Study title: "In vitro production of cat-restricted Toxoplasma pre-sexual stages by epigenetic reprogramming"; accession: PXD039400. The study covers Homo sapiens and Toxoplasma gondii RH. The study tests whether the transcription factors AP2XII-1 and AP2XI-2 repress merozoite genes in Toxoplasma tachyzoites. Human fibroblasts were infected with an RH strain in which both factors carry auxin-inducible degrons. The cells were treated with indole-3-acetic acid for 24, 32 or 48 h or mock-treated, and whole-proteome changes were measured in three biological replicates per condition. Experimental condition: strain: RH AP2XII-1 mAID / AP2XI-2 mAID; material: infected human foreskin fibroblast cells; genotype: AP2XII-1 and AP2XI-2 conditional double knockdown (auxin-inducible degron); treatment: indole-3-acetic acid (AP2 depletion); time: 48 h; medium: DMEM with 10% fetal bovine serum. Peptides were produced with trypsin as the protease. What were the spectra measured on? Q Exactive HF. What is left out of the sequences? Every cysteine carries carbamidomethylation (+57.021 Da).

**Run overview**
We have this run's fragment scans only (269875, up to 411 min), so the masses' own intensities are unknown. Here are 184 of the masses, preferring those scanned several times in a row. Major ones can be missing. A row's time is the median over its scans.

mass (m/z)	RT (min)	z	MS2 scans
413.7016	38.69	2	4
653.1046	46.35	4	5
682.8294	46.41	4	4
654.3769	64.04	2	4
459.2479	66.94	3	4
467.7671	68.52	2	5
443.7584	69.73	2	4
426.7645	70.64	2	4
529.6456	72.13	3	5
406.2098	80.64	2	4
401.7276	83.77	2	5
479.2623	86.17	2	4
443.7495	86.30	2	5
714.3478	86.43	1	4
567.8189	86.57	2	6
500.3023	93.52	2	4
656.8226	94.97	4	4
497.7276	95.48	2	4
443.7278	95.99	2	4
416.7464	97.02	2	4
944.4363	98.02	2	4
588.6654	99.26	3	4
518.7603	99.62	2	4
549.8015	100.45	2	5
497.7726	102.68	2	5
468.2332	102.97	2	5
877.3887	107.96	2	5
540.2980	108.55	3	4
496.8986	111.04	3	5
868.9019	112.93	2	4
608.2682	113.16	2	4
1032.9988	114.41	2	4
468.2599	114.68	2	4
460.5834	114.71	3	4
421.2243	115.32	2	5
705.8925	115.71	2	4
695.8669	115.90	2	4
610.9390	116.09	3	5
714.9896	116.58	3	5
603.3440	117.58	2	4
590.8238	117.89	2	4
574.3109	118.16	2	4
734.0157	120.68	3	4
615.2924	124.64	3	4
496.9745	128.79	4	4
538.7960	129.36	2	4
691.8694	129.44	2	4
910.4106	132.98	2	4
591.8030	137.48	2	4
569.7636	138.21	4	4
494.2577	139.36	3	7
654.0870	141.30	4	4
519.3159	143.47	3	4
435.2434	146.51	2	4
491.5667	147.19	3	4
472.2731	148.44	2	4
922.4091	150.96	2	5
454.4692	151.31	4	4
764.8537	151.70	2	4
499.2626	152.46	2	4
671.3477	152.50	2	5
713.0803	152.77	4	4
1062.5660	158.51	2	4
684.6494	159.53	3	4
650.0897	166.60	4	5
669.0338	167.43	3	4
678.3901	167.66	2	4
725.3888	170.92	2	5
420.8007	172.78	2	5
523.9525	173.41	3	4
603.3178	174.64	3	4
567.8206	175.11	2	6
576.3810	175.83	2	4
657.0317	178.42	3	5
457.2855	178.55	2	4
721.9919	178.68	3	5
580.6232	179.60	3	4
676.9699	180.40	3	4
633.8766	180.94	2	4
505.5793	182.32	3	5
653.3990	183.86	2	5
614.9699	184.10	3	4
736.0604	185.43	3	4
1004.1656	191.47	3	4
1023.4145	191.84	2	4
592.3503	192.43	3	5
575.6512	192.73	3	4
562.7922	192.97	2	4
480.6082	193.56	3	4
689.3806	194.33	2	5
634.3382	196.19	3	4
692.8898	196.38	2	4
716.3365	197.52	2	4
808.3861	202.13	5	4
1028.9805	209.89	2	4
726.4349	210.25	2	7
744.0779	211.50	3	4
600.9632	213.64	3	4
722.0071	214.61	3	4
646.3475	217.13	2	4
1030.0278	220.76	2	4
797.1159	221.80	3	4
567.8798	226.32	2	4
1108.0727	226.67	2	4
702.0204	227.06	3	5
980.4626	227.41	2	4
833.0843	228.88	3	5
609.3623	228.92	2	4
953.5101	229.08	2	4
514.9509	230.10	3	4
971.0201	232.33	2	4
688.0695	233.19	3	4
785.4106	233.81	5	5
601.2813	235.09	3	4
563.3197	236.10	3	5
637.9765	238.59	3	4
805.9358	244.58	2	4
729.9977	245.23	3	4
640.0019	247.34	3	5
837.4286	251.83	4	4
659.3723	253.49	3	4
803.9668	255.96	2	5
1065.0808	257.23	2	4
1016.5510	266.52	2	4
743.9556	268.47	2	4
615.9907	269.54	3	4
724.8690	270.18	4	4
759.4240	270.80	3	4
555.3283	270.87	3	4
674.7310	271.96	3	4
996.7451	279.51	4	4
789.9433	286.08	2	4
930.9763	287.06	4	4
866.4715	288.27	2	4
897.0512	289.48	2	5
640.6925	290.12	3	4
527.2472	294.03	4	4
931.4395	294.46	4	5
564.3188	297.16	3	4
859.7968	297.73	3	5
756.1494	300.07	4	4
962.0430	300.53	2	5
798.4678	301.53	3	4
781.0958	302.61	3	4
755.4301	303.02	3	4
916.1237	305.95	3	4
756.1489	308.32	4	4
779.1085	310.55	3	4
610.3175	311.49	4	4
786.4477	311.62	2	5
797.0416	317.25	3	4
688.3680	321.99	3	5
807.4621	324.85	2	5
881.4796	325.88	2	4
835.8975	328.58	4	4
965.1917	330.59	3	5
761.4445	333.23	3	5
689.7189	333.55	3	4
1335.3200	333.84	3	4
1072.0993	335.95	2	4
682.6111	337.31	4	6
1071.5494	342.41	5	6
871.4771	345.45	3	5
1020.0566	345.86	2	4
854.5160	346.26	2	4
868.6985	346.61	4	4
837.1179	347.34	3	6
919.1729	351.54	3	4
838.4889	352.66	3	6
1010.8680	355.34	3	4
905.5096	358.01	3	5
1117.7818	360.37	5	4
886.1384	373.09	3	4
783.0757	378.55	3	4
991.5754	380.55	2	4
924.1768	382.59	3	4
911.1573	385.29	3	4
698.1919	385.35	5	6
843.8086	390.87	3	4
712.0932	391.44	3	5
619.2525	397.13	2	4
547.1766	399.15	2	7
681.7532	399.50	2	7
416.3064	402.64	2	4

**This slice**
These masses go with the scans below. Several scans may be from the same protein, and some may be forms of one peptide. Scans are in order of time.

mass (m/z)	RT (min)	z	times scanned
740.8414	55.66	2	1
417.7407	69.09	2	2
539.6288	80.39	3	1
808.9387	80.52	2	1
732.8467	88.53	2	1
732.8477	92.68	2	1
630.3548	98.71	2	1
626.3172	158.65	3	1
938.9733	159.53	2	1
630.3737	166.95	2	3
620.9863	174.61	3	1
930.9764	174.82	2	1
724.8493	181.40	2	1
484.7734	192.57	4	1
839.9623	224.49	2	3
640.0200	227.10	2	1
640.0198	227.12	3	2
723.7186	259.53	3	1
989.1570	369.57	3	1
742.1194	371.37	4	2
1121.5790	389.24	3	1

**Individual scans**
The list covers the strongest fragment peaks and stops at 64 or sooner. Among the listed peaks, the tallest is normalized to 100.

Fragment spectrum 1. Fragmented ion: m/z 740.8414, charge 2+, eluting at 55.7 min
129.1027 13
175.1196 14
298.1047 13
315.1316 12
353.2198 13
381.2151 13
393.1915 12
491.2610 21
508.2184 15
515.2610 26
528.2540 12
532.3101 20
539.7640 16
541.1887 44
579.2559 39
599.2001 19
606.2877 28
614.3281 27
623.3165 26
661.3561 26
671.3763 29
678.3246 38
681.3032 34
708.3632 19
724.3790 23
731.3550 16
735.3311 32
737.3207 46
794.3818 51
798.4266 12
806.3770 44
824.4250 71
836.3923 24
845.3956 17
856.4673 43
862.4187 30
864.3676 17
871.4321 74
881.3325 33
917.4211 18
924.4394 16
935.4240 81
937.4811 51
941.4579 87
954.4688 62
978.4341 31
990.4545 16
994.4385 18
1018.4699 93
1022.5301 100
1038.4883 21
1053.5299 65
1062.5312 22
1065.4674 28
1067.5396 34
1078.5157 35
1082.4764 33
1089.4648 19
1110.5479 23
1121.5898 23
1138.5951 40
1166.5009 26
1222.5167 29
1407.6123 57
Likeliest peptide: ELGVM[+15.9949]EQVADAM[+15.9949]R
Match probability: 0.99
Also possible: n/a
Source protein: Anonymous antigen-1 (TGVEG_312630, A0A125YHE8, Toxoplasma gondii)
Assigned peaks: 175.1196 [y1], 381.2151 [b4-18], 393.1915 [y3], 508.2184 [y4], 515.2610 [y5-64], 528.2540 [b5-18], 579.2559 [y5], 614.3281 [y6-64], 678.3246 [y6], 806.3770 [y7], 871.4321 [y8-64], 917.4211 [y8-18], 935.4240 [y8]

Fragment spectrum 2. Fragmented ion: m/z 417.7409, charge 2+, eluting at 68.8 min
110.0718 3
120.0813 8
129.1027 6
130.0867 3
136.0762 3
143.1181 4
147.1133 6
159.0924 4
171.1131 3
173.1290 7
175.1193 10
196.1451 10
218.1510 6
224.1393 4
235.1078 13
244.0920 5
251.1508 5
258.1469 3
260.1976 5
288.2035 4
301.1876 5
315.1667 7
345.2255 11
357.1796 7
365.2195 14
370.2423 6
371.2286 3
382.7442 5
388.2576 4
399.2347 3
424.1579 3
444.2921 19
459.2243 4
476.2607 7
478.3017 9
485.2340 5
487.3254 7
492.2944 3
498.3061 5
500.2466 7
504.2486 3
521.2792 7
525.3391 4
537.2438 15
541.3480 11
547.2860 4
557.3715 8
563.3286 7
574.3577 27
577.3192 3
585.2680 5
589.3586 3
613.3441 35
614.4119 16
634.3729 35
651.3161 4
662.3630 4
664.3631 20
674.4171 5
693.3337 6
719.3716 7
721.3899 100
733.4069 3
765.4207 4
Likeliest peptide: LGGELFAK
Match probability: 0.99
Also possible: n/a
Source protein: Anonymous antigen-1 (TGVEG_312630, A0A125YHE8, Toxoplasma gondii)
Assigned peaks: 120.0813 [Imm-F], 129.1027 [y1-18], 130.0867 [y1-17], 143.1181 [a2], 147.1133 [y1], 171.1131 [b2], 218.1510 [y2], 244.0920 [int. GGE], 357.1796 [b4], 365.2195 [y3], 478.3017 [y4], 664.3631 [y6], 721.3899 [y7]

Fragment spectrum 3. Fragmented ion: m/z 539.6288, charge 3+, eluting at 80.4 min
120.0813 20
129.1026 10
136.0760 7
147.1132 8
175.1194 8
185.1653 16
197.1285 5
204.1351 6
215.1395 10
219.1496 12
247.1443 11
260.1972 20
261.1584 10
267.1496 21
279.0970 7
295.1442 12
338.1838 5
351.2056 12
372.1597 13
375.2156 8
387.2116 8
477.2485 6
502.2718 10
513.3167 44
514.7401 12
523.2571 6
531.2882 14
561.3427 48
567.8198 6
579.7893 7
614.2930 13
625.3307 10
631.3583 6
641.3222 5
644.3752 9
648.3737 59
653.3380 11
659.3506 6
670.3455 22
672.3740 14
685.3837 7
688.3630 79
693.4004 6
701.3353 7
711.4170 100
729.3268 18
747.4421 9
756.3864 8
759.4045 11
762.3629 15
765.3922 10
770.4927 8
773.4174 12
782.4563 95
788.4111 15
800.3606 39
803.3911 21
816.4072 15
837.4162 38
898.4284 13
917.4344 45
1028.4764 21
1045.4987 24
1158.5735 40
Likeliest peptide: LVFVIQNDPSKDNK
Match probability: 0.99
Also possible: n/a
Source protein: Anonymous antigen-1 (TGVEG_312630, A0A125YHE8, Toxoplasma gondii)
Assigned peaks: 120.0813 [Imm-F], 129.1026 [y1-18], 147.1132 [y1], 185.1653 [a2], 261.1584 [y2], 514.7401 [y9-17^2], 523.2571 [y9^2], 579.7893 [y10^2], 670.3455 [y6-18], 688.3630 [y6], 803.3911 [y7], 917.4344 [y8], 1028.4764 [y9-17], 1045.4987 [y9], 1158.5735 [y10]

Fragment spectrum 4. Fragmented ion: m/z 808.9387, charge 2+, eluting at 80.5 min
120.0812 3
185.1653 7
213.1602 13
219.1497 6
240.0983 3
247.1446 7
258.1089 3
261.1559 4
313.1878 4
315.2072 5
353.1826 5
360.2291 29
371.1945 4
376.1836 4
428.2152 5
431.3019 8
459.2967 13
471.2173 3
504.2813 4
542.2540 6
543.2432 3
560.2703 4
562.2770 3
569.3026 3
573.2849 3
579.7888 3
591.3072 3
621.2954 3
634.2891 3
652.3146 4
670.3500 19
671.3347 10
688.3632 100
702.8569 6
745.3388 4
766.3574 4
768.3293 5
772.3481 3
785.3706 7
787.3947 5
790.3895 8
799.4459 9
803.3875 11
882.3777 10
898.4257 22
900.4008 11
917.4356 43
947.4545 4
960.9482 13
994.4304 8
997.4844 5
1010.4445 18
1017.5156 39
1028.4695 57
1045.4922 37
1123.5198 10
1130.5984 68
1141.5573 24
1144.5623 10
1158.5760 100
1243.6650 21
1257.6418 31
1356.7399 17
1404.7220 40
Same neutral mass as scan 3, in a different charge state and at about the same time. The peaks in common include scan 3's y2, y6, y7, y8, y9, y10 and y10^2.
Likeliest peptide: LVFVIQNDPSKDNK
Match probability: 0.99
Also possible: n/a
Source protein: Anonymous antigen-1 (TGVEG_312630, A0A125YHE8, Toxoplasma gondii)
Assigned peaks: 120.0812 [Imm-F], 185.1653 [a2], 213.1602 [b2], 219.1497 [int. VF-28], 247.1446 [int. VF], 261.1559 [y2], 313.1878 [int. PSK], 360.2291 [b3], 376.1836 [y3], 428.2152 [int. DPSK], 431.3019 [a4], 459.2967 [b4], 471.2173 [int. IQND], 504.2813 [y4], 542.2540 [int. PSKDN], 579.7888 [y10^2], 591.3072 [y5], 670.3500 [y6-18], 671.3347 [y6-17], 688.3632 [y6], 702.8569 [y12^2], 785.3706 [y7-18], 803.3875 [y7], 900.4008 [y8-17], 917.4356 [y8], 1028.4695 [y9-17], 1045.4922 [y9], 1141.5573 [y10-17], 1158.5760 [y10], 1257.6418 [y11], 1404.7220 [y12]

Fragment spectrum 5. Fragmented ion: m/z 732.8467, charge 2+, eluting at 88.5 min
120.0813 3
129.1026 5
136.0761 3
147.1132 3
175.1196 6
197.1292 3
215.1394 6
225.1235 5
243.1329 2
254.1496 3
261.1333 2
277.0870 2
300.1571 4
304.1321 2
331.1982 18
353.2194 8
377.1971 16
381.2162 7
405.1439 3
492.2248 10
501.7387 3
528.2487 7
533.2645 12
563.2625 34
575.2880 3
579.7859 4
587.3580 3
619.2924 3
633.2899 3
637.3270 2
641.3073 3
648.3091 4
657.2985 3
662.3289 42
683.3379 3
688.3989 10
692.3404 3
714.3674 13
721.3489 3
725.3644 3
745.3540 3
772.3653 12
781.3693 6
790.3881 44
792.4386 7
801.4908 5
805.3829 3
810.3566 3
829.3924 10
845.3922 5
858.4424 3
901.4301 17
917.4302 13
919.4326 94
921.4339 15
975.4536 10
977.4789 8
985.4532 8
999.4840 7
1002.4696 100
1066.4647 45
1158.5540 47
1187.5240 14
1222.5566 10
Against scan 1, the neutral mass is about 15.99 Da lighter. Recurring here: scan 1's y1. Shifted by that mass: that scan's y3 to 377.1971, y4 to 492.2248, y5 to 563.2625, y6 to 662.3289, y7 to 790.3881.
Likeliest peptide: ELGVM[+15.9949]EQVADAMR
Match probability: 0.99
Also possible: n/a
Source protein: Anonymous antigen-1 (TGVEG_312630, A0A125YHE8, Toxoplasma gondii)
Assigned peaks: 175.1196 [y1], 215.1394 [a2], 225.1235 [b2-18], 243.1329 [b2], 277.0870 [int. M[+15.9949]E], 300.1571 [b3], 304.1321 [int. GVM[+15.9949]], 377.1971 [y3], 381.2162 [b4-18], 405.1439 [int. M[+15.9949]EQ], 492.2248 [y4], 528.2487 [b5-18], 563.2625 [y5], 657.2985 [b6-18], 662.3289 [y6], 790.3881 [y7], 901.4301 [y8-18], 919.4326 [y8], 1002.4696 [y9-64], 1066.4647 [y9], 1158.5540 [y11-64], 1222.5566 [y11]

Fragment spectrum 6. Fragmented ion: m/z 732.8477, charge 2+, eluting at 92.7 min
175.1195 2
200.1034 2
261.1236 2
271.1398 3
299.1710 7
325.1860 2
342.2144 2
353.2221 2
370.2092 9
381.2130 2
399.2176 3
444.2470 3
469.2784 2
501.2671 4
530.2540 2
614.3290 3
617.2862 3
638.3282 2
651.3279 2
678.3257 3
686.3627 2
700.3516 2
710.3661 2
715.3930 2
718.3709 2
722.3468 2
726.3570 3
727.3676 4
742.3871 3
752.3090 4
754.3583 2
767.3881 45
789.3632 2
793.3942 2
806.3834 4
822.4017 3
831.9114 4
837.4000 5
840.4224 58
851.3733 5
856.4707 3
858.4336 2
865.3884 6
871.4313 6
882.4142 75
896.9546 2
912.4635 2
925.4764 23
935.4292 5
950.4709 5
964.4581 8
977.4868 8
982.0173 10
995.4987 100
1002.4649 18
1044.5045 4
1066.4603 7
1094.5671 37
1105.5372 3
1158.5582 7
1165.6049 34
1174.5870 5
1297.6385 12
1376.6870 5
Relative to scan 1, this peptide measures about 15.99 Da lighter. The peaks in common include scan 1's y1, y6, y7 and y8.
Likeliest peptide: ELGVMEQVADAM[+15.9949]R
Match probability: 0.90
Also possible: n/a
Source protein: Anonymous antigen-1 (TGVEG_312630, A0A125YHE8, Toxoplasma gondii)
Assigned peaks: 175.1195 [y1], 381.2130 [b4-18], 399.2176 [b4], 530.2540 [b5], 614.3290 [y6-64], 678.3257 [y6], 742.3871 [y7-64], 789.3632 [y7-17], 806.3834 [y7], 871.4313 [y8-64], 935.4292 [y8], 1002.4649 [y9-64], 1066.4603 [y9], 1158.5582 [y11-64]

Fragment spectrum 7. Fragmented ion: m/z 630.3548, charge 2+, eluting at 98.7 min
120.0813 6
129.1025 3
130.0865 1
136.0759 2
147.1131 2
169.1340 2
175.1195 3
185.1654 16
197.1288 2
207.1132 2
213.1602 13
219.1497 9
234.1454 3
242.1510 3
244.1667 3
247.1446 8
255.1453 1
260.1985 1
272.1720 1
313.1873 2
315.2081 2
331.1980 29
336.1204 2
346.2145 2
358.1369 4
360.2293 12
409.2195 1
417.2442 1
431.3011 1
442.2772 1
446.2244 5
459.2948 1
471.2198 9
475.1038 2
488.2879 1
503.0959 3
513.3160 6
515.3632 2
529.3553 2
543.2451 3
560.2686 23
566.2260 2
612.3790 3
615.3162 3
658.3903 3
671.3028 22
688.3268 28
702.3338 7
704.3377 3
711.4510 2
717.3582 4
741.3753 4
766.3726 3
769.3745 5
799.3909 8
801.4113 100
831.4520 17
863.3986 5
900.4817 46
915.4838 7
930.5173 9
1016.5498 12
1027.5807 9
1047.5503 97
Relative to scan 4, the neutral mass is about 357.17 Da lighter. Shared peaks include that scan's b2, b3 and b4. Moved by the same mass: scan 4's y4 to 147.1131 (y1 here), y5 to 234.1454 (y2 here), y6 to 331.1980 (y3 here), y7 to 446.2244 (y4 here), y8 to 560.2686 (y5 here).
Likeliest peptide: LVFVIQNDPSK
Match probability: 0.99
Also possible: n/a
Source protein: Anonymous antigen-1 (TGVEG_312630, A0A125YHE8, Toxoplasma gondii)
Assigned peaks: 120.0813 [Imm-F], 129.1025 [y1-18], 130.0865 [y1-17], 147.1131 [y1], 185.1654 [a2], 213.1602 [b2], 219.1497 [int. VF-28], 234.1454 [y2], 242.1510 [int. IQ], 247.1446 [int. VF], 313.1873 [y3-18], 331.1980 [y3], 346.2145 [int. VFV], 358.1369 [int. QND], 360.2293 [b3], 431.3011 [a4], 446.2244 [y4], 459.2948 [b4], 471.2198 [int. IQND], 488.2879 [int. FVIQ], 543.2451 [y5-17], 560.2686 [y5], 671.3028 [y6-17], 688.3268 [y6], 801.4113 [y7], 900.4817 [y8], 1047.5503 [y9]

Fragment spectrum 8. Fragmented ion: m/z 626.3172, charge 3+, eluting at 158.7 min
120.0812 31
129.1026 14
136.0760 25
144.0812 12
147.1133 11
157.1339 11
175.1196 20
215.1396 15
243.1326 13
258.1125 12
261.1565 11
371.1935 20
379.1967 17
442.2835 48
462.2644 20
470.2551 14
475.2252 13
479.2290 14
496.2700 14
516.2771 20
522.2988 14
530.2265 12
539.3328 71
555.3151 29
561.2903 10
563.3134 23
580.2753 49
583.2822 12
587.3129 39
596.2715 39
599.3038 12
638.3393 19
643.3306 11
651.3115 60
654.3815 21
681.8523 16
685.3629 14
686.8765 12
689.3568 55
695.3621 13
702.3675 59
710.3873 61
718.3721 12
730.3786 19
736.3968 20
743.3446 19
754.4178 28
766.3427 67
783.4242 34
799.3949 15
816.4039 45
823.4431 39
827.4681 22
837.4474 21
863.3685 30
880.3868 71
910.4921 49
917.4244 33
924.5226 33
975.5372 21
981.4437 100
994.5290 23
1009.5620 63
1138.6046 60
Likeliest peptide: ALQELVEITNDATM[+15.9949]ANK
Match probability: 0.99
Also possible: n/a
Source protein: Anonymous antigen-1 (TGVEG_312630, A0A125YHE8, Toxoplasma gondii)
Assigned peaks: 129.1026 [y1-18], 147.1133 [y1], 157.1339 [a2], 261.1565 [y2], 371.1935 [int. LQE], 479.2290 [y4], 516.2771 [y5-64], 555.3151 [b5], 580.2753 [y5], 587.3129 [y6-64], 651.3115 [y6], 654.3815 [b6], 718.3721 [y13^2], 766.3427 [y7], 783.4242 [b7], 863.3685 [y8-17], 880.3868 [y8], 981.4437 [y9]

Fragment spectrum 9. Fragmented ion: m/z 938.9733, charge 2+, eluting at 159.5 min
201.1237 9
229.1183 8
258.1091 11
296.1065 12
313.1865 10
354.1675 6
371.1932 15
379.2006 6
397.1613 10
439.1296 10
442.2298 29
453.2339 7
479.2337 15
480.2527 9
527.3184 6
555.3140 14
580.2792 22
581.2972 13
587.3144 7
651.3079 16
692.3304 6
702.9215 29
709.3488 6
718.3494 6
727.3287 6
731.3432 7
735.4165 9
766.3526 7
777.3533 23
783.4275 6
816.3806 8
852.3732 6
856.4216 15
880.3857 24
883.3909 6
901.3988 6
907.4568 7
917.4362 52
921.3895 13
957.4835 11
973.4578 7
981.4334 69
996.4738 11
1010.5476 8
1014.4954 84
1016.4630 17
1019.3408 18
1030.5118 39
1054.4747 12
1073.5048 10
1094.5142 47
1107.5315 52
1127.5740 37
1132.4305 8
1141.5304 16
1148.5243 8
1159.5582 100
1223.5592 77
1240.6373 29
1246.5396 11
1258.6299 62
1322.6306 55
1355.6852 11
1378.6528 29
The same neutral mass as scan 8, at another charge. Recurring here: scan 8's b5, b7, y4, y5, y6, y7, y8 and y9.
Likeliest peptide: ALQELVEITNDATM[+15.9949]ANK
Match probability: 0.99
Also possible: n/a
Source protein: Anonymous antigen-1 (TGVEG_312630, A0A125YHE8, Toxoplasma gondii)
Assigned peaks: 313.1865 [b3], 371.1932 [int. LQE], 442.2298 [b4], 479.2337 [y4], 527.3184 [a5], 555.3140 [b5], 580.2792 [y5], 587.3144 [y6-64], 651.3079 [y6], 709.3488 [y13-18^2], 718.3494 [y13^2], 766.3526 [y7], 783.4275 [b7], 816.3806 [y8-64], 880.3857 [y8], 917.4362 [y9-64], 981.4334 [y9], 1030.5118 [y10-64], 1094.5142 [y10], 1159.5582 [y11-64], 1223.5592 [y11], 1258.6299 [y12-64], 1322.6306 [y12]
Further peaks fit a co-eluting peptide: VECYDYDNDGSHDLIGTFQTTMTK [z=3] - 229.1183 [b2], 379.2006 [y3], 480.2527 [y4], 581.2972 [y5], 856.4216 [y7], 1014.4954 [y9], 1127.5740 [y10], 1355.6852 [y12]

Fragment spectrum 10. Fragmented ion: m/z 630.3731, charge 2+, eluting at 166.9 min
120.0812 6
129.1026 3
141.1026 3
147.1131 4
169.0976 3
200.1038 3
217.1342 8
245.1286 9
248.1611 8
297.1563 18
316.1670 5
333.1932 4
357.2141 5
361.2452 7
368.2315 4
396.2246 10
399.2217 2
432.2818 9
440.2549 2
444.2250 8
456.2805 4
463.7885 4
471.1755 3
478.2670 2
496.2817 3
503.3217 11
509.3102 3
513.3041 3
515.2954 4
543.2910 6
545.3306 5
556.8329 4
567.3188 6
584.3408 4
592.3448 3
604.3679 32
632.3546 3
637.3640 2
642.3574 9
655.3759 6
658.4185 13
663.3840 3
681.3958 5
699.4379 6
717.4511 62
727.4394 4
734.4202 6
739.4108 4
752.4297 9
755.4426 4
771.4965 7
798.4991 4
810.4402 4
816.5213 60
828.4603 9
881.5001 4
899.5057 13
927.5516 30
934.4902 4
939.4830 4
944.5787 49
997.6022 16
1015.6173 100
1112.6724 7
Likeliest peptide: FPAQVLTAALTK
Match probability: 0.99
Also possible: n/a
Source protein: Anonymous antigen-1 (TGVEG_312630, A0A125YHE8, Toxoplasma gondii)
Assigned peaks: 120.0812 [Imm-F], 129.1026 [y1-18], 141.1026 [int. PA-28], 147.1131 [y1], 169.0976 [int. PA], 200.1038 [int. AQ], 217.1342 [a2], 245.1286 [b2], 248.1611 [y2], 297.1563 [int. PAQ], 316.1670 [b3], 357.2141 [int. LTAA], 361.2452 [y3], 396.2246 [int. PAQV], 432.2818 [y4], 444.2250 [b4], 463.7885 [y9-18^2], 503.3217 [y5], 509.3102 [int. PAQVL], 515.2954 [a5], 543.2910 [b5], 556.8329 [y11^2], 604.3679 [y6], 699.4379 [y7-18], 717.4511 [y7], 739.4108 [b7-18], 816.5213 [y8], 828.4603 [b8], 899.5057 [b9], 927.5516 [y9-17], 944.5787 [y9], 997.6022 [y10-18], 1015.6173 [y10], 1112.6724 [y11]

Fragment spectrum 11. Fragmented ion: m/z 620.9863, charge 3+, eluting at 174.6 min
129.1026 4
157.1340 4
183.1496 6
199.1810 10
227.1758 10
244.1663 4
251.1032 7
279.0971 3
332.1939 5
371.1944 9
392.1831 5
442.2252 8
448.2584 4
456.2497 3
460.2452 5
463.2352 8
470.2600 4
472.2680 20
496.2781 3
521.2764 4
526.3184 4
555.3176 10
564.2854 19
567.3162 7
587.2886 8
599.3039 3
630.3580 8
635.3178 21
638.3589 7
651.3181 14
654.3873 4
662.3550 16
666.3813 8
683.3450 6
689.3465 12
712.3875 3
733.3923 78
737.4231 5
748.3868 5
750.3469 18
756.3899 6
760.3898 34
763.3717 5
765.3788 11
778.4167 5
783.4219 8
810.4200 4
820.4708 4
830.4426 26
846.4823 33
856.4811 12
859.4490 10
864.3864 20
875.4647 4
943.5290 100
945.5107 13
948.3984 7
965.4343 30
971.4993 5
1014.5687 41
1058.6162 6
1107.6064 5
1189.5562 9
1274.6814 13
Against scan 8, this peptide measures about 15.99 Da lighter. Shared peaks include that scan's b5, b6 and b7. Moved by the same mass: scan 8's y4 to 463.2352, y5 to 564.2854, y6 to 635.3178, y7 to 750.3469, y8 to 864.3864.
Likeliest peptide: ALQELVEITNDATMANK
Match probability: 0.99
Also possible: n/a
Source protein: Anonymous antigen-1 (TGVEG_312630, A0A125YHE8, Toxoplasma gondii)
Assigned peaks: 129.1026 [y1-18], 157.1340 [a2], 332.1939 [y3], 371.1944 [int. LQE], 442.2252 [b4], 463.2352 [y4], 470.2600 [int. QELV], 555.3176 [b5], 564.2854 [y5], 635.3178 [y6], 654.3873 [b6], 750.3469 [y7], 783.4219 [b7], 864.3864 [y8], 948.3984 [y9-17], 965.4343 [y9], 1189.5562 [y11-18]
Further peaks fit a co-eluting peptide: LLAPIAVDAVMK [z=2] - 227.1758 [b2], 448.2584 [y4], 662.3550 [y6], 733.3923 [y7], 846.4823 [y8], 943.5290 [y9], 1014.5687 [y10]

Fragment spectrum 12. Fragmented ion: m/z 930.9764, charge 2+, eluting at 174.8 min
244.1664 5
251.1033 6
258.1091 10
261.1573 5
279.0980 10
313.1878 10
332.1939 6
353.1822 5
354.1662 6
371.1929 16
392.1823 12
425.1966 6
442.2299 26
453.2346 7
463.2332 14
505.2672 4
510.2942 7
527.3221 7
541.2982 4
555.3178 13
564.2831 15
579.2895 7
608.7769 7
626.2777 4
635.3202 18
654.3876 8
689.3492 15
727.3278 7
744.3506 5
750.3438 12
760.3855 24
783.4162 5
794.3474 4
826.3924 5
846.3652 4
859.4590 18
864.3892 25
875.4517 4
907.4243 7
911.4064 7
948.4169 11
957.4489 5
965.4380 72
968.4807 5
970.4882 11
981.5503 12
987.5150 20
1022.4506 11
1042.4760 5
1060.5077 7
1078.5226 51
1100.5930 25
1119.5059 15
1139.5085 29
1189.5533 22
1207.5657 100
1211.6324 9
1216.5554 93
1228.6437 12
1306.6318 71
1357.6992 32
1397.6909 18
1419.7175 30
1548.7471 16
The same neutral mass as scan 11, at another charge and at about the same time. Recurring here: that scan's b6, y3, y4, y5, y6, y7, y8 and y9.
Likeliest peptide: ALQELVEITNDATMANK
Match probability: 0.99
Also possible: n/a
Source protein: Anonymous antigen-1 (TGVEG_312630, A0A125YHE8, Toxoplasma gondii)
Assigned peaks: 258.1091 [int. QE], 261.1573 [y2], 313.1878 [b3], 332.1939 [y3], 353.1822 [int. LQE-18], 371.1929 [int. LQE], 442.2299 [b4], 463.2332 [y4], 527.3221 [a5], 555.3178 [b5], 564.2831 [y5], 635.3202 [y6], 654.3876 [b6], 750.3438 [y7], 864.3892 [y8], 948.4169 [y9-17], 965.4380 [y9], 1060.5077 [y10-18], 1078.5226 [y10], 1189.5533 [y11-18], 1207.5657 [y11], 1306.6318 [y12], 1419.7175 [y13], 1548.7471 [y14]
Further peaks fit a co-eluting peptide: DYLLEQLQVAGTASEPK [z=2] - 244.1664 [y2], 279.0980 [b2], 392.1823 [b3], 505.2672 [b4], 689.3492 [y7], 760.3855 [y8], 859.4590 [y9], 875.4517 [b7], 987.5150 [y10], 1100.5930 [y11], 1357.6992 [y13]

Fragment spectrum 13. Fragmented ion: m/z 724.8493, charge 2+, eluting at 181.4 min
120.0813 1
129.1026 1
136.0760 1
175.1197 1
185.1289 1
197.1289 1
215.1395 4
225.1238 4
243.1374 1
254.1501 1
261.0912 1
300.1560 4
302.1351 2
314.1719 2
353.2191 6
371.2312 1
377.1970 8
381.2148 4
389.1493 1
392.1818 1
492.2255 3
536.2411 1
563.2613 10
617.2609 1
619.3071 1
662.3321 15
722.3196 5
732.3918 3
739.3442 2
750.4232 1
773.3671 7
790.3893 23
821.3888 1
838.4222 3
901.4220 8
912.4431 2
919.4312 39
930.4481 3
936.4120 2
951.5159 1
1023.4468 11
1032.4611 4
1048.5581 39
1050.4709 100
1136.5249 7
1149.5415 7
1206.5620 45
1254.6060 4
Compared with scan 5, this peptide measures about 15.99 Da lighter. Recurring here: that scan's b3, y1, y3, y4, y5, y6, y7 and y8. Shifted by that mass: scan 5's y9 to 1050.4709, y11 to 1206.5620.
Likeliest peptide: ELGVMEQVADAMR
Match probability: 0.99
Also possible: n/a
Source protein: Anonymous antigen-1 (TGVEG_312630, A0A125YHE8, Toxoplasma gondii)
Assigned peaks: 175.1197 [y1], 215.1395 [a2], 225.1238 [b2-18], 243.1374 [b2], 261.0912 [int. ME], 300.1560 [b3], 377.1970 [y3], 381.2148 [b4-18], 389.1493 [int. MEQ], 492.2255 [y4], 563.2613 [y5], 662.3321 [y6], 773.3671 [y7-17], 790.3893 [y7], 901.4220 [y8-18], 919.4312 [y8], 1032.4611 [y9-18], 1050.4709 [y9], 1149.5415 [y10], 1206.5620 [y11]

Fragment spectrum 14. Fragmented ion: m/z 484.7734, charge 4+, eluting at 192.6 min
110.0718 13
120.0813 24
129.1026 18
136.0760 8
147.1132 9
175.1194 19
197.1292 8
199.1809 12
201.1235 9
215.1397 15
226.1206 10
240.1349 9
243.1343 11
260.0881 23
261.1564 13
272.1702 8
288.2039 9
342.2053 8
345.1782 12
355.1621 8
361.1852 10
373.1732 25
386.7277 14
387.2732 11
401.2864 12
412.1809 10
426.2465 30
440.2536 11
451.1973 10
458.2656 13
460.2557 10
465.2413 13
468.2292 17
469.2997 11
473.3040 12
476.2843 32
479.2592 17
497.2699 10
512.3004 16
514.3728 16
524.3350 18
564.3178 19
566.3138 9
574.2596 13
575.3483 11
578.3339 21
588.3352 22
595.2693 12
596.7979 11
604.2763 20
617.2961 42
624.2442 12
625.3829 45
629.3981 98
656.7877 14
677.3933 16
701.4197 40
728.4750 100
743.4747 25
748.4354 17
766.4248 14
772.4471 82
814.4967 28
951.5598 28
Likeliest peptide: QKNNETAVVHLLDVLNK with an M+1 precursor
Match probability: 0.85
Also possible: QKN[+0.9840]NETAVVHLLDVLNK, 0.05; Q[+0.9840]KNNETAVVHLLDVLNK, 0.05
A deamidated peptide is hard to tell from a heavier isotope of the unmodified one.
Source protein: Anonymous antigen-1 (TGVEG_312630, A0A125YHE8, Toxoplasma gondii)
Assigned peaks (top candidate): 110.0718 [Imm-H], 129.1026 [y1-18], 147.1132 [y1], 240.1349 [b2-17], 261.1564 [y2], 342.2053 [y6-18^2], 468.2292 [b4-17], 473.3040 [y4], 476.2843 [y8^2], 575.3483 [y10^2], 588.3352 [y5], 701.4197 [y6], 814.4967 [y7], 951.5598 [y8]

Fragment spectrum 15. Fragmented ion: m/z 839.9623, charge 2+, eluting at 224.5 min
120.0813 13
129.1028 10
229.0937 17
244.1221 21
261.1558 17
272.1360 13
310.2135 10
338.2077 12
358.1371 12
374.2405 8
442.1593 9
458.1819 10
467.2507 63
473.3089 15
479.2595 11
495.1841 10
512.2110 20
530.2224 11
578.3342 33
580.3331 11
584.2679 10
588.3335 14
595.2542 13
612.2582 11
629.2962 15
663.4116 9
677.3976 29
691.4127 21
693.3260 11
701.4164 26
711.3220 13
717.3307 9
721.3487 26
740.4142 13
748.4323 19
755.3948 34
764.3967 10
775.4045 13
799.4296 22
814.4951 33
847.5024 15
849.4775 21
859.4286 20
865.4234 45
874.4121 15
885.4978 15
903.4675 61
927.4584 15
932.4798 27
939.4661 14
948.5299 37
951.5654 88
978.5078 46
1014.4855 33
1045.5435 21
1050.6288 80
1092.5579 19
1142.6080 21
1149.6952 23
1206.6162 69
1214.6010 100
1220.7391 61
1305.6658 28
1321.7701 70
Likeliest peptide: NNETAVVHLLDVLNK
Match probability: 0.99
Also possible: n/a
Source protein: Anonymous antigen-1 (TGVEG_312630, A0A125YHE8, Toxoplasma gondii)
Assigned peaks: 129.1028 [y1-18], 229.0937 [b2], 261.1558 [y2], 358.1371 [b3], 374.2405 [y3], 442.1593 [b4-17], 473.3089 [y4], 479.2595 [int. HLLD], 512.2110 [b5-18], 530.2224 [b5], 588.3335 [y5], 612.2582 [b6-17], 629.2962 [b6], 701.4164 [y6], 711.3220 [b7-17], 814.4951 [y7], 865.4234 [b8], 951.5654 [y8], 978.5078 [b9], 1050.6288 [y9], 1149.6952 [y10], 1206.6162 [b11], 1220.7391 [y11], 1305.6658 [b12], 1321.7701 [y12]

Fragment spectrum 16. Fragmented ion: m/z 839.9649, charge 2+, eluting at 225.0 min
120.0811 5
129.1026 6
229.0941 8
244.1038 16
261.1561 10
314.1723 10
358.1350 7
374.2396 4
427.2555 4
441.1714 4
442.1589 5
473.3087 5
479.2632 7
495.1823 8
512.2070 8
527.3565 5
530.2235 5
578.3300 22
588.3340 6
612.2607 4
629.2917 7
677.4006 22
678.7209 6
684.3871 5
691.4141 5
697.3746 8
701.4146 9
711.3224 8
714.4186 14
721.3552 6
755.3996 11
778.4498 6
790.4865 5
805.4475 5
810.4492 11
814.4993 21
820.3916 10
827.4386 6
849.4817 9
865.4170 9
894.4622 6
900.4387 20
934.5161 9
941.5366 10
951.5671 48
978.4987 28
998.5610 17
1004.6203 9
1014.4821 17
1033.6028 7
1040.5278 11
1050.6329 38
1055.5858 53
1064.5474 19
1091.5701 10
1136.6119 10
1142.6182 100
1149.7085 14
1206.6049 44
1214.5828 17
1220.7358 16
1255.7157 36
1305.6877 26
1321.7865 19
Same precursor as scan 15. Recurring here: that scan's y5, y6, y7, y8, y9, y10, y11 and y12.
Likeliest peptide: NNETAVVHLLDVLNK
Match probability: 0.99
Also possible: n/a
Source protein: Anonymous antigen-1 (TGVEG_312630, A0A125YHE8, Toxoplasma gondii)
Assigned peaks: 129.1026 [y1-18], 229.0941 [b2], 261.1561 [y2], 358.1350 [b3], 374.2396 [y3], 441.1714 [b4-18], 442.1589 [b4-17], 473.3087 [y4], 479.2632 [int. HLLD], 512.2070 [b5-18], 530.2235 [b5], 588.3340 [y5], 612.2607 [b6-17], 629.2917 [b6], 684.3871 [y6-17], 701.4146 [y6], 711.3224 [b7-17], 814.4993 [y7], 865.4170 [b8], 951.5671 [y8], 978.4987 [b9], 1033.6028 [y9-17], 1050.6329 [y9], 1091.5701 [b10], 1149.7085 [y10], 1206.6049 [b11], 1220.7358 [y11], 1305.6877 [b12], 1321.7865 [y12]

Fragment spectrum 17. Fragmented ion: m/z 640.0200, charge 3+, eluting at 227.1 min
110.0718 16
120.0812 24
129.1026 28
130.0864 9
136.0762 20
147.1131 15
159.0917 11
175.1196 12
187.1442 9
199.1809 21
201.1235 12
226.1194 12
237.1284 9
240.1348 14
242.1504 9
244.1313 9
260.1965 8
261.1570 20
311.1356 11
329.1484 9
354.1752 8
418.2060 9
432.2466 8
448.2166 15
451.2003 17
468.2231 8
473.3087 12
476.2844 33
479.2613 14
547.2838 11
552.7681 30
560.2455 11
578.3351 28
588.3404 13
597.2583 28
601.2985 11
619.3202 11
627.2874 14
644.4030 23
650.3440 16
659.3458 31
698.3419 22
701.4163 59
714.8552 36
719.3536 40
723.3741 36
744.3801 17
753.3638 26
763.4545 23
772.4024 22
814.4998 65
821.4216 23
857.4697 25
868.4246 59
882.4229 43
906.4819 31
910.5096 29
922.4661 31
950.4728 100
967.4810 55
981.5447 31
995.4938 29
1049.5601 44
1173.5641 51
Compared with scan 16, the neutral mass is about 239.12 Da heavier. The peaks in common include that scan's y2, y4, y5, y6 and y7. Shifted by that mass: that scan's b2 to 468.2231 (b4 here), b3 to 597.2583 (b5 here), b6 to 868.4246 (b8 here).
Likeliest peptide: [-17.0265]-QKNNETAVVHLLDVLNK
Match probability: 0.99
Also possible: n/a
Source protein: Anonymous antigen-1 (TGVEG_312630, A0A125YHE8, Toxoplasma gondii)
Assigned peaks: 110.0718 [Imm-H], 129.1026 [y1-18], 130.0864 [y1-17], 147.1131 [y1], 240.1348 [b2], 244.1313 [y2-17], 261.1570 [y2], 354.1752 [b3], 451.2003 [b4-17], 468.2231 [b4], 473.3087 [y4], 476.2844 [y8^2], 479.2613 [int. HLLD], 552.7681 [b10^2], 588.3404 [y5], 597.2583 [b5], 701.4163 [y6], 714.8552 [b13-17^2], 723.3741 [b13^2], 814.4998 [y7], 868.4246 [b8], 950.4728 [b9-17], 967.4810 [b9]

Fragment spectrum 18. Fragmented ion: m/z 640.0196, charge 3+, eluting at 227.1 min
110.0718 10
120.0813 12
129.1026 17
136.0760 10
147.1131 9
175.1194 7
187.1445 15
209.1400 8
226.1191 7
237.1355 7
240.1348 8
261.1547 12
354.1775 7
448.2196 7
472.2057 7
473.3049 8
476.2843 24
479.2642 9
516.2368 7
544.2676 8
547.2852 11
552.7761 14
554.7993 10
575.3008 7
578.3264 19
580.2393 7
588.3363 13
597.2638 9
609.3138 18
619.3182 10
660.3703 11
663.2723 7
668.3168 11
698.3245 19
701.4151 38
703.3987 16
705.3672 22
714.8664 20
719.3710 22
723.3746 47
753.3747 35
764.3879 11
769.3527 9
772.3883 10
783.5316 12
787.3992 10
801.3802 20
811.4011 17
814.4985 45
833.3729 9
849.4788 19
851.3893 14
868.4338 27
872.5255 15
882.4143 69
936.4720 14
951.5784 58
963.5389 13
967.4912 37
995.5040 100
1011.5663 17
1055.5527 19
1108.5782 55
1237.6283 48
The same precursor as scan 17 and at about the same time. Shared peaks include scan 17's b13^2, y1, y2, y4, y5, y6, y7 and y8^2.
Likeliest peptide: [-17.0265]-QKNNETAVVHLLDVLNK
Match probability: 0.99
Also possible: n/a
Source protein: Anonymous antigen-1 (TGVEG_312630, A0A125YHE8, Toxoplasma gondii)
Assigned peaks: 110.0718 [Imm-H], 129.1026 [y1-18], 147.1131 [y1], 240.1348 [b2], 261.1547 [y2], 354.1775 [b3], 473.3049 [y4], 476.2843 [y8^2], 479.2642 [int. HLLD], 544.2676 [b10-17^2], 552.7761 [b10^2], 580.2393 [b5-17], 588.3363 [y5], 597.2638 [b5], 609.3138 [b11^2], 701.4151 [y6], 714.8664 [b13-17^2], 723.3746 [b13^2], 764.3879 [b14-17^2], 769.3527 [b7], 814.4985 [y7], 851.3893 [b8-17], 951.5784 [y8], 967.4912 [b9]

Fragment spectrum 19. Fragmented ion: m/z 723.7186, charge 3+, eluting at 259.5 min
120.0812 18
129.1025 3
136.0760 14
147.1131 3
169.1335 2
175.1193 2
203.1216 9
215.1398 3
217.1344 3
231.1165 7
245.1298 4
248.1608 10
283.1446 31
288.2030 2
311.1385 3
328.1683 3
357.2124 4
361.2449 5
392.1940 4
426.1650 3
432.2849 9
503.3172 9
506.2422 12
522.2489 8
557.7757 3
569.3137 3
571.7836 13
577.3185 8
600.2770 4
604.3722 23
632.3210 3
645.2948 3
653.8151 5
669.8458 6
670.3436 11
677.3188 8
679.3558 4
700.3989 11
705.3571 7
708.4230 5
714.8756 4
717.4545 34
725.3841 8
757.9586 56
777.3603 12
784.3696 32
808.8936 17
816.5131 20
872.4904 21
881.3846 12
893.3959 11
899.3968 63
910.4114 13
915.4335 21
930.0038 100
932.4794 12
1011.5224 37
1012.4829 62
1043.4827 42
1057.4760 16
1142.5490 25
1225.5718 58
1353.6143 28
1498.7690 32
Relative to scan 10, this peptide measures about 909.40 Da heavier. The peaks in common include that scan's y1, y2, y3, y4, y5, y6, y7 and y8. Shifted by that mass, divided by the ion's charge: that scan's b3 to 1225.5718 (b10 here), b4 to 1353.6143 (b11 here), y11^2 to 1011.5224 (y18^2 here).
Likeliest peptide: FYDNDVRFPAQVLTAALTK
Match probability: 0.99
Also possible: n/a
Source protein: Anonymous antigen-1 (TGVEG_312630, A0A125YHE8, Toxoplasma gondii)
Assigned peaks: 120.0812 [Imm-F], 129.1025 [y1-18], 136.0760 [Imm-Y], 147.1131 [y1], 215.1398 [int. LT], 217.1344 [int. FP-28], 245.1298 [int. FP], 248.1608 [y2], 283.1446 [a2], 311.1385 [b2], 357.2124 [int. LTAA], 361.2449 [y3], 426.1650 [b3], 432.2849 [y4], 503.3172 [y5], 604.3722 [y6], 677.3188 [b11^2], 708.4230 [y13^2], 717.4545 [y7], 757.9586 [y14^2], 816.5131 [y8], 872.4904 [y16^2], 893.3959 [b7-17], 910.4114 [b7], 930.0038 [y17^2], 1011.5224 [y18^2], 1057.4760 [b8], 1225.5718 [b10], 1353.6143 [b11]

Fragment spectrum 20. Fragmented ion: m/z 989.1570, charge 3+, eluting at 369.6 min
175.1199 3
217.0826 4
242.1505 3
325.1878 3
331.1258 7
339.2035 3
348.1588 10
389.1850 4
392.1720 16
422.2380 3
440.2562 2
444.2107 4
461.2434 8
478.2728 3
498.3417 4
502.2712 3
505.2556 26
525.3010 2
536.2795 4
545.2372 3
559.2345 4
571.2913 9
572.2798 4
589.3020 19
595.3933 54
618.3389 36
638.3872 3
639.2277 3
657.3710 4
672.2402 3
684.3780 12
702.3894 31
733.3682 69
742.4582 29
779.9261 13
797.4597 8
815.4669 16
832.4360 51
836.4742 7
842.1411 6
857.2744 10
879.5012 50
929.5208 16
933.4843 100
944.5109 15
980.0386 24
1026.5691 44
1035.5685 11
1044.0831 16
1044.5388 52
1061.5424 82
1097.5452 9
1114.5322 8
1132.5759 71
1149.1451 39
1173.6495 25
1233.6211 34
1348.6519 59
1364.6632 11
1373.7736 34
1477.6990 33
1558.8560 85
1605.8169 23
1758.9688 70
Likeliest peptide: SLM[+15.9949]LQIIETVESGAEDTAQTVDILCGR
Match probability: 0.99
Also possible: n/a
Source protein: Anonymous antigen-1 (TGVEG_312630, A0A125YHE8, Toxoplasma gondii)
Assigned peaks: 175.1199 [y1], 217.0826 [int. ES], 242.1505 [int. LQ], 348.1588 [b3], 389.1850 [int. M[+15.9949]LQ], 392.1720 [y3], 444.2107 [int. QTVD], 461.2434 [b4], 502.2712 [int. LM[+15.9949]LQ], 505.2556 [y4], 525.3010 [b5-64], 571.2913 [b5-18], 572.2798 [b5-17], 589.3020 [b5], 618.3389 [y5], 638.3872 [b6-64], 684.3780 [b6-18], 702.3894 [b6], 733.3682 [y6], 797.4597 [b7-18], 815.4669 [b7], 832.4360 [y7], 933.4843 [y8], 944.5109 [b8], 1061.5424 [y9], 1132.5759 [y10], 1233.6211 [y11], 1348.6519 [y12], 1477.6990 [y13]

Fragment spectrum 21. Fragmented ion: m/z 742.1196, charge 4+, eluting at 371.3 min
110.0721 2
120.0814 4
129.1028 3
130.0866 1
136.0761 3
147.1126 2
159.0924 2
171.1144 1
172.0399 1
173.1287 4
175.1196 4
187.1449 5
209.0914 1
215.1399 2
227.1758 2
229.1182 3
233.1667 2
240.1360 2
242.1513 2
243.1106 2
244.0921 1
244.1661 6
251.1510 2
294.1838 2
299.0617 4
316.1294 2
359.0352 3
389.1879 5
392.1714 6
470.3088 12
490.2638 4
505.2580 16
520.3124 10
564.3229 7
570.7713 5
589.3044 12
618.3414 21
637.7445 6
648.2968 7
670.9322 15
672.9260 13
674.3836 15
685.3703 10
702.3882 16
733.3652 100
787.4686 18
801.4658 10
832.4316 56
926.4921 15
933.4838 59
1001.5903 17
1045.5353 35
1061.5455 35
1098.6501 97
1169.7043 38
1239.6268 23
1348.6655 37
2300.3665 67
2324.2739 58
The same neutral mass as scan 20, at another charge, but 2 min later. Recurring here: scan 20's y3, y4, y5, y6, y7, y8, y9 and y12.
Likeliest peptide: SLM[+15.9949]LQIIETVESGAEDTAQTVDILCGR
Match probability: 0.90
Also possible: n/a
Source protein: Anonymous antigen-1 (TGVEG_312630, A0A125YHE8, Toxoplasma gondii)
Assigned peaks: 173.1287 [a2], 175.1196 [y1], 227.1758 [int. II], 229.1182 [int. VE], 242.1513 [int. LQ], 389.1879 [int. M[+15.9949]LQ], 392.1714 [y3], 505.2580 [y4], 589.3044 [b5], 618.3414 [y5], 702.3882 [b6], 733.3652 [y6], 832.4316 [y7], 933.4838 [y8], 1061.5455 [y9], 1348.6655 [y12]

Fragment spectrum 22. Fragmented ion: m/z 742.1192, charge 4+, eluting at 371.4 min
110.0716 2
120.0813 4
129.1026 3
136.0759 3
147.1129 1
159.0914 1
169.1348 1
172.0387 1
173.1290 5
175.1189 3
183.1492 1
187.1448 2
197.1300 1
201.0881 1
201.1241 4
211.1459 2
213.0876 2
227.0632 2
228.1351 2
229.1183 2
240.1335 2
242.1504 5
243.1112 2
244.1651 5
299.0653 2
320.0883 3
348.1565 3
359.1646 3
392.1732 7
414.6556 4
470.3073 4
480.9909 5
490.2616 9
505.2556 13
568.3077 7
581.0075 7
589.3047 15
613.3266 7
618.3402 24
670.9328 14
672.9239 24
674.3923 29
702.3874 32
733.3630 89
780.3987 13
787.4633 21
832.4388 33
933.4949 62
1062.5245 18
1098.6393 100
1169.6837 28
The same neutral mass as scan 20, in a different charge state, but 2 min later. Recurring here: that scan's b6, y1, y3, y4, y5, y6, y7 and y8.
Likeliest peptide: SLM[+15.9949]LQIIETVESGAEDTAQTVDILCGR
Match probability: 0.90
Also possible: n/a
Source protein: Anonymous antigen-1 (TGVEG_312630, A0A125YHE8, Toxoplasma gondii)
Assigned peaks: 173.1290 [a2], 175.1189 [y1], 201.0881 [int. AE], 201.1241 [b2], 229.1183 [int. VE], 242.1504 [int. LQ], 348.1565 [b3], 392.1732 [y3], 505.2556 [y4], 589.3047 [b5], 618.3402 [y5], 674.3923 [a6], 702.3874 [b6], 733.3630 [y6], 832.4388 [y7], 933.4949 [y8]

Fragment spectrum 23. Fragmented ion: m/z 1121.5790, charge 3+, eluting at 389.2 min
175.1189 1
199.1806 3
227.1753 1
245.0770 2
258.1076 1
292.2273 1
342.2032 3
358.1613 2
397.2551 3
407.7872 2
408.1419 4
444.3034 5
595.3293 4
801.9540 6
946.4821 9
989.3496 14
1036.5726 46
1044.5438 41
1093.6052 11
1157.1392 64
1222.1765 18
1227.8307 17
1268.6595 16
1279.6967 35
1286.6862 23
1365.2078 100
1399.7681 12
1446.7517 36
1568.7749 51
Likeliest peptide: IIDEYGDDEQLTVQAAEVLALLGAFEDLRR
Match probability: 0.90
Also possible: n/a
Source protein: Anonymous antigen-1 (TGVEG_312630, A0A125YHE8, Toxoplasma gondii)
Assigned peaks: 175.1189 [y1], 199.1806 [a2], 227.1753 [b2], 245.0770 [int. DE], 258.1076 [int. EQ], 342.2032 [b3], 358.1613 [int. IDE], 408.1419 [int. DEY], 444.3034 [y3], 595.3293 [y10^2], 946.4821 [y8-17], 1036.5726 [y19^2], 1157.1392 [y21^2], 1365.2078 [y25^2], 1446.7517 [y26^2], 1568.7749 [y28^2]

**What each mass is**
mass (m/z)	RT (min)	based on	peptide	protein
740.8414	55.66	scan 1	ELGVM[+15.9949]EQVADAM[+15.9949]R	Anonymous antigen-1 (A0A125YHE8)
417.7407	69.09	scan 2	LGGELFAK	Anonymous antigen-1 (A0A125YHE8)
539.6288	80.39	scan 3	LVFVIQNDPSKDNK	Anonymous antigen-1 (A0A125YHE8)
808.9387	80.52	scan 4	LVFVIQNDPSKDNK	Anonymous antigen-1 (A0A125YHE8)
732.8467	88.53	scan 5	ELGVM[+15.9949]EQVADAMR	Anonymous antigen-1 (A0A125YHE8)
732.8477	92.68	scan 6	ELGVMEQVADAM[+15.9949]R	Anonymous antigen-1 (A0A125YHE8)
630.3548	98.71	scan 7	LVFVIQNDPSK	Anonymous antigen-1 (A0A125YHE8)
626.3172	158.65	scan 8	ALQELVEITNDATM[+15.9949]ANK	Anonymous antigen-1 (A0A125YHE8)
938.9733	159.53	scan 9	ALQELVEITNDATM[+15.9949]ANK	Anonymous antigen-1 (A0A125YHE8)
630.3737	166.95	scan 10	FPAQVLTAALTK	Anonymous antigen-1 (A0A125YHE8)
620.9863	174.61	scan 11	ALQELVEITNDATMANK	Anonymous antigen-1 (A0A125YHE8)
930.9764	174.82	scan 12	ALQELVEITNDATMANK	Anonymous antigen-1 (A0A125YHE8)
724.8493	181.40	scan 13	ELGVMEQVADAMR	Anonymous antigen-1 (A0A125YHE8)
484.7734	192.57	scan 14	QKNNETAVVHLLDVLNK with an M+1 precursor	Anonymous antigen-1 (A0A125YHE8)
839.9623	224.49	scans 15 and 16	NNETAVVHLLDVLNK	Anonymous antigen-1 (A0A125YHE8)
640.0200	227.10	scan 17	[-17.0265]-QKNNETAVVHLLDVLNK	Anonymous antigen-1 (A0A125YHE8)
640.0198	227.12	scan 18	[-17.0265]-QKNNETAVVHLLDVLNK	Anonymous antigen-1 (A0A125YHE8)
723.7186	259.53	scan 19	FYDNDVRFPAQVLTAALTK	Anonymous antigen-1 (A0A125YHE8)
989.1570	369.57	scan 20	SLM[+15.9949]LQIIETVESGAEDTAQTVDILCGR	Anonymous antigen-1 (A0A125YHE8)
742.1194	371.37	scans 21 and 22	SLM[+15.9949]LQIIETVESGAEDTAQTVDILCGR	Anonymous antigen-1 (A0A125YHE8)
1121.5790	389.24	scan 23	IIDEYGDDEQLTVQAAEVLALLGAFEDLRR	Anonymous antigen-1 (A0A125YHE8)

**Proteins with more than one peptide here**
- Scans 1, 2, 3, 4, 5, 6, 7, 8, 9, 10, 11, 12, 13, 14, 15, 16, 17, 18, 19, 20, 21, 22 and 23: 11 peptides of Anonymous antigen-1 (TGVEG_312630, A0A125YHE8, Toxoplasma gondii). These scans cover residues 1042-1055, 1061-1077, 1090-1155, 1167-1179, 1190-1197 and 1206-1232 of its 2639 residues.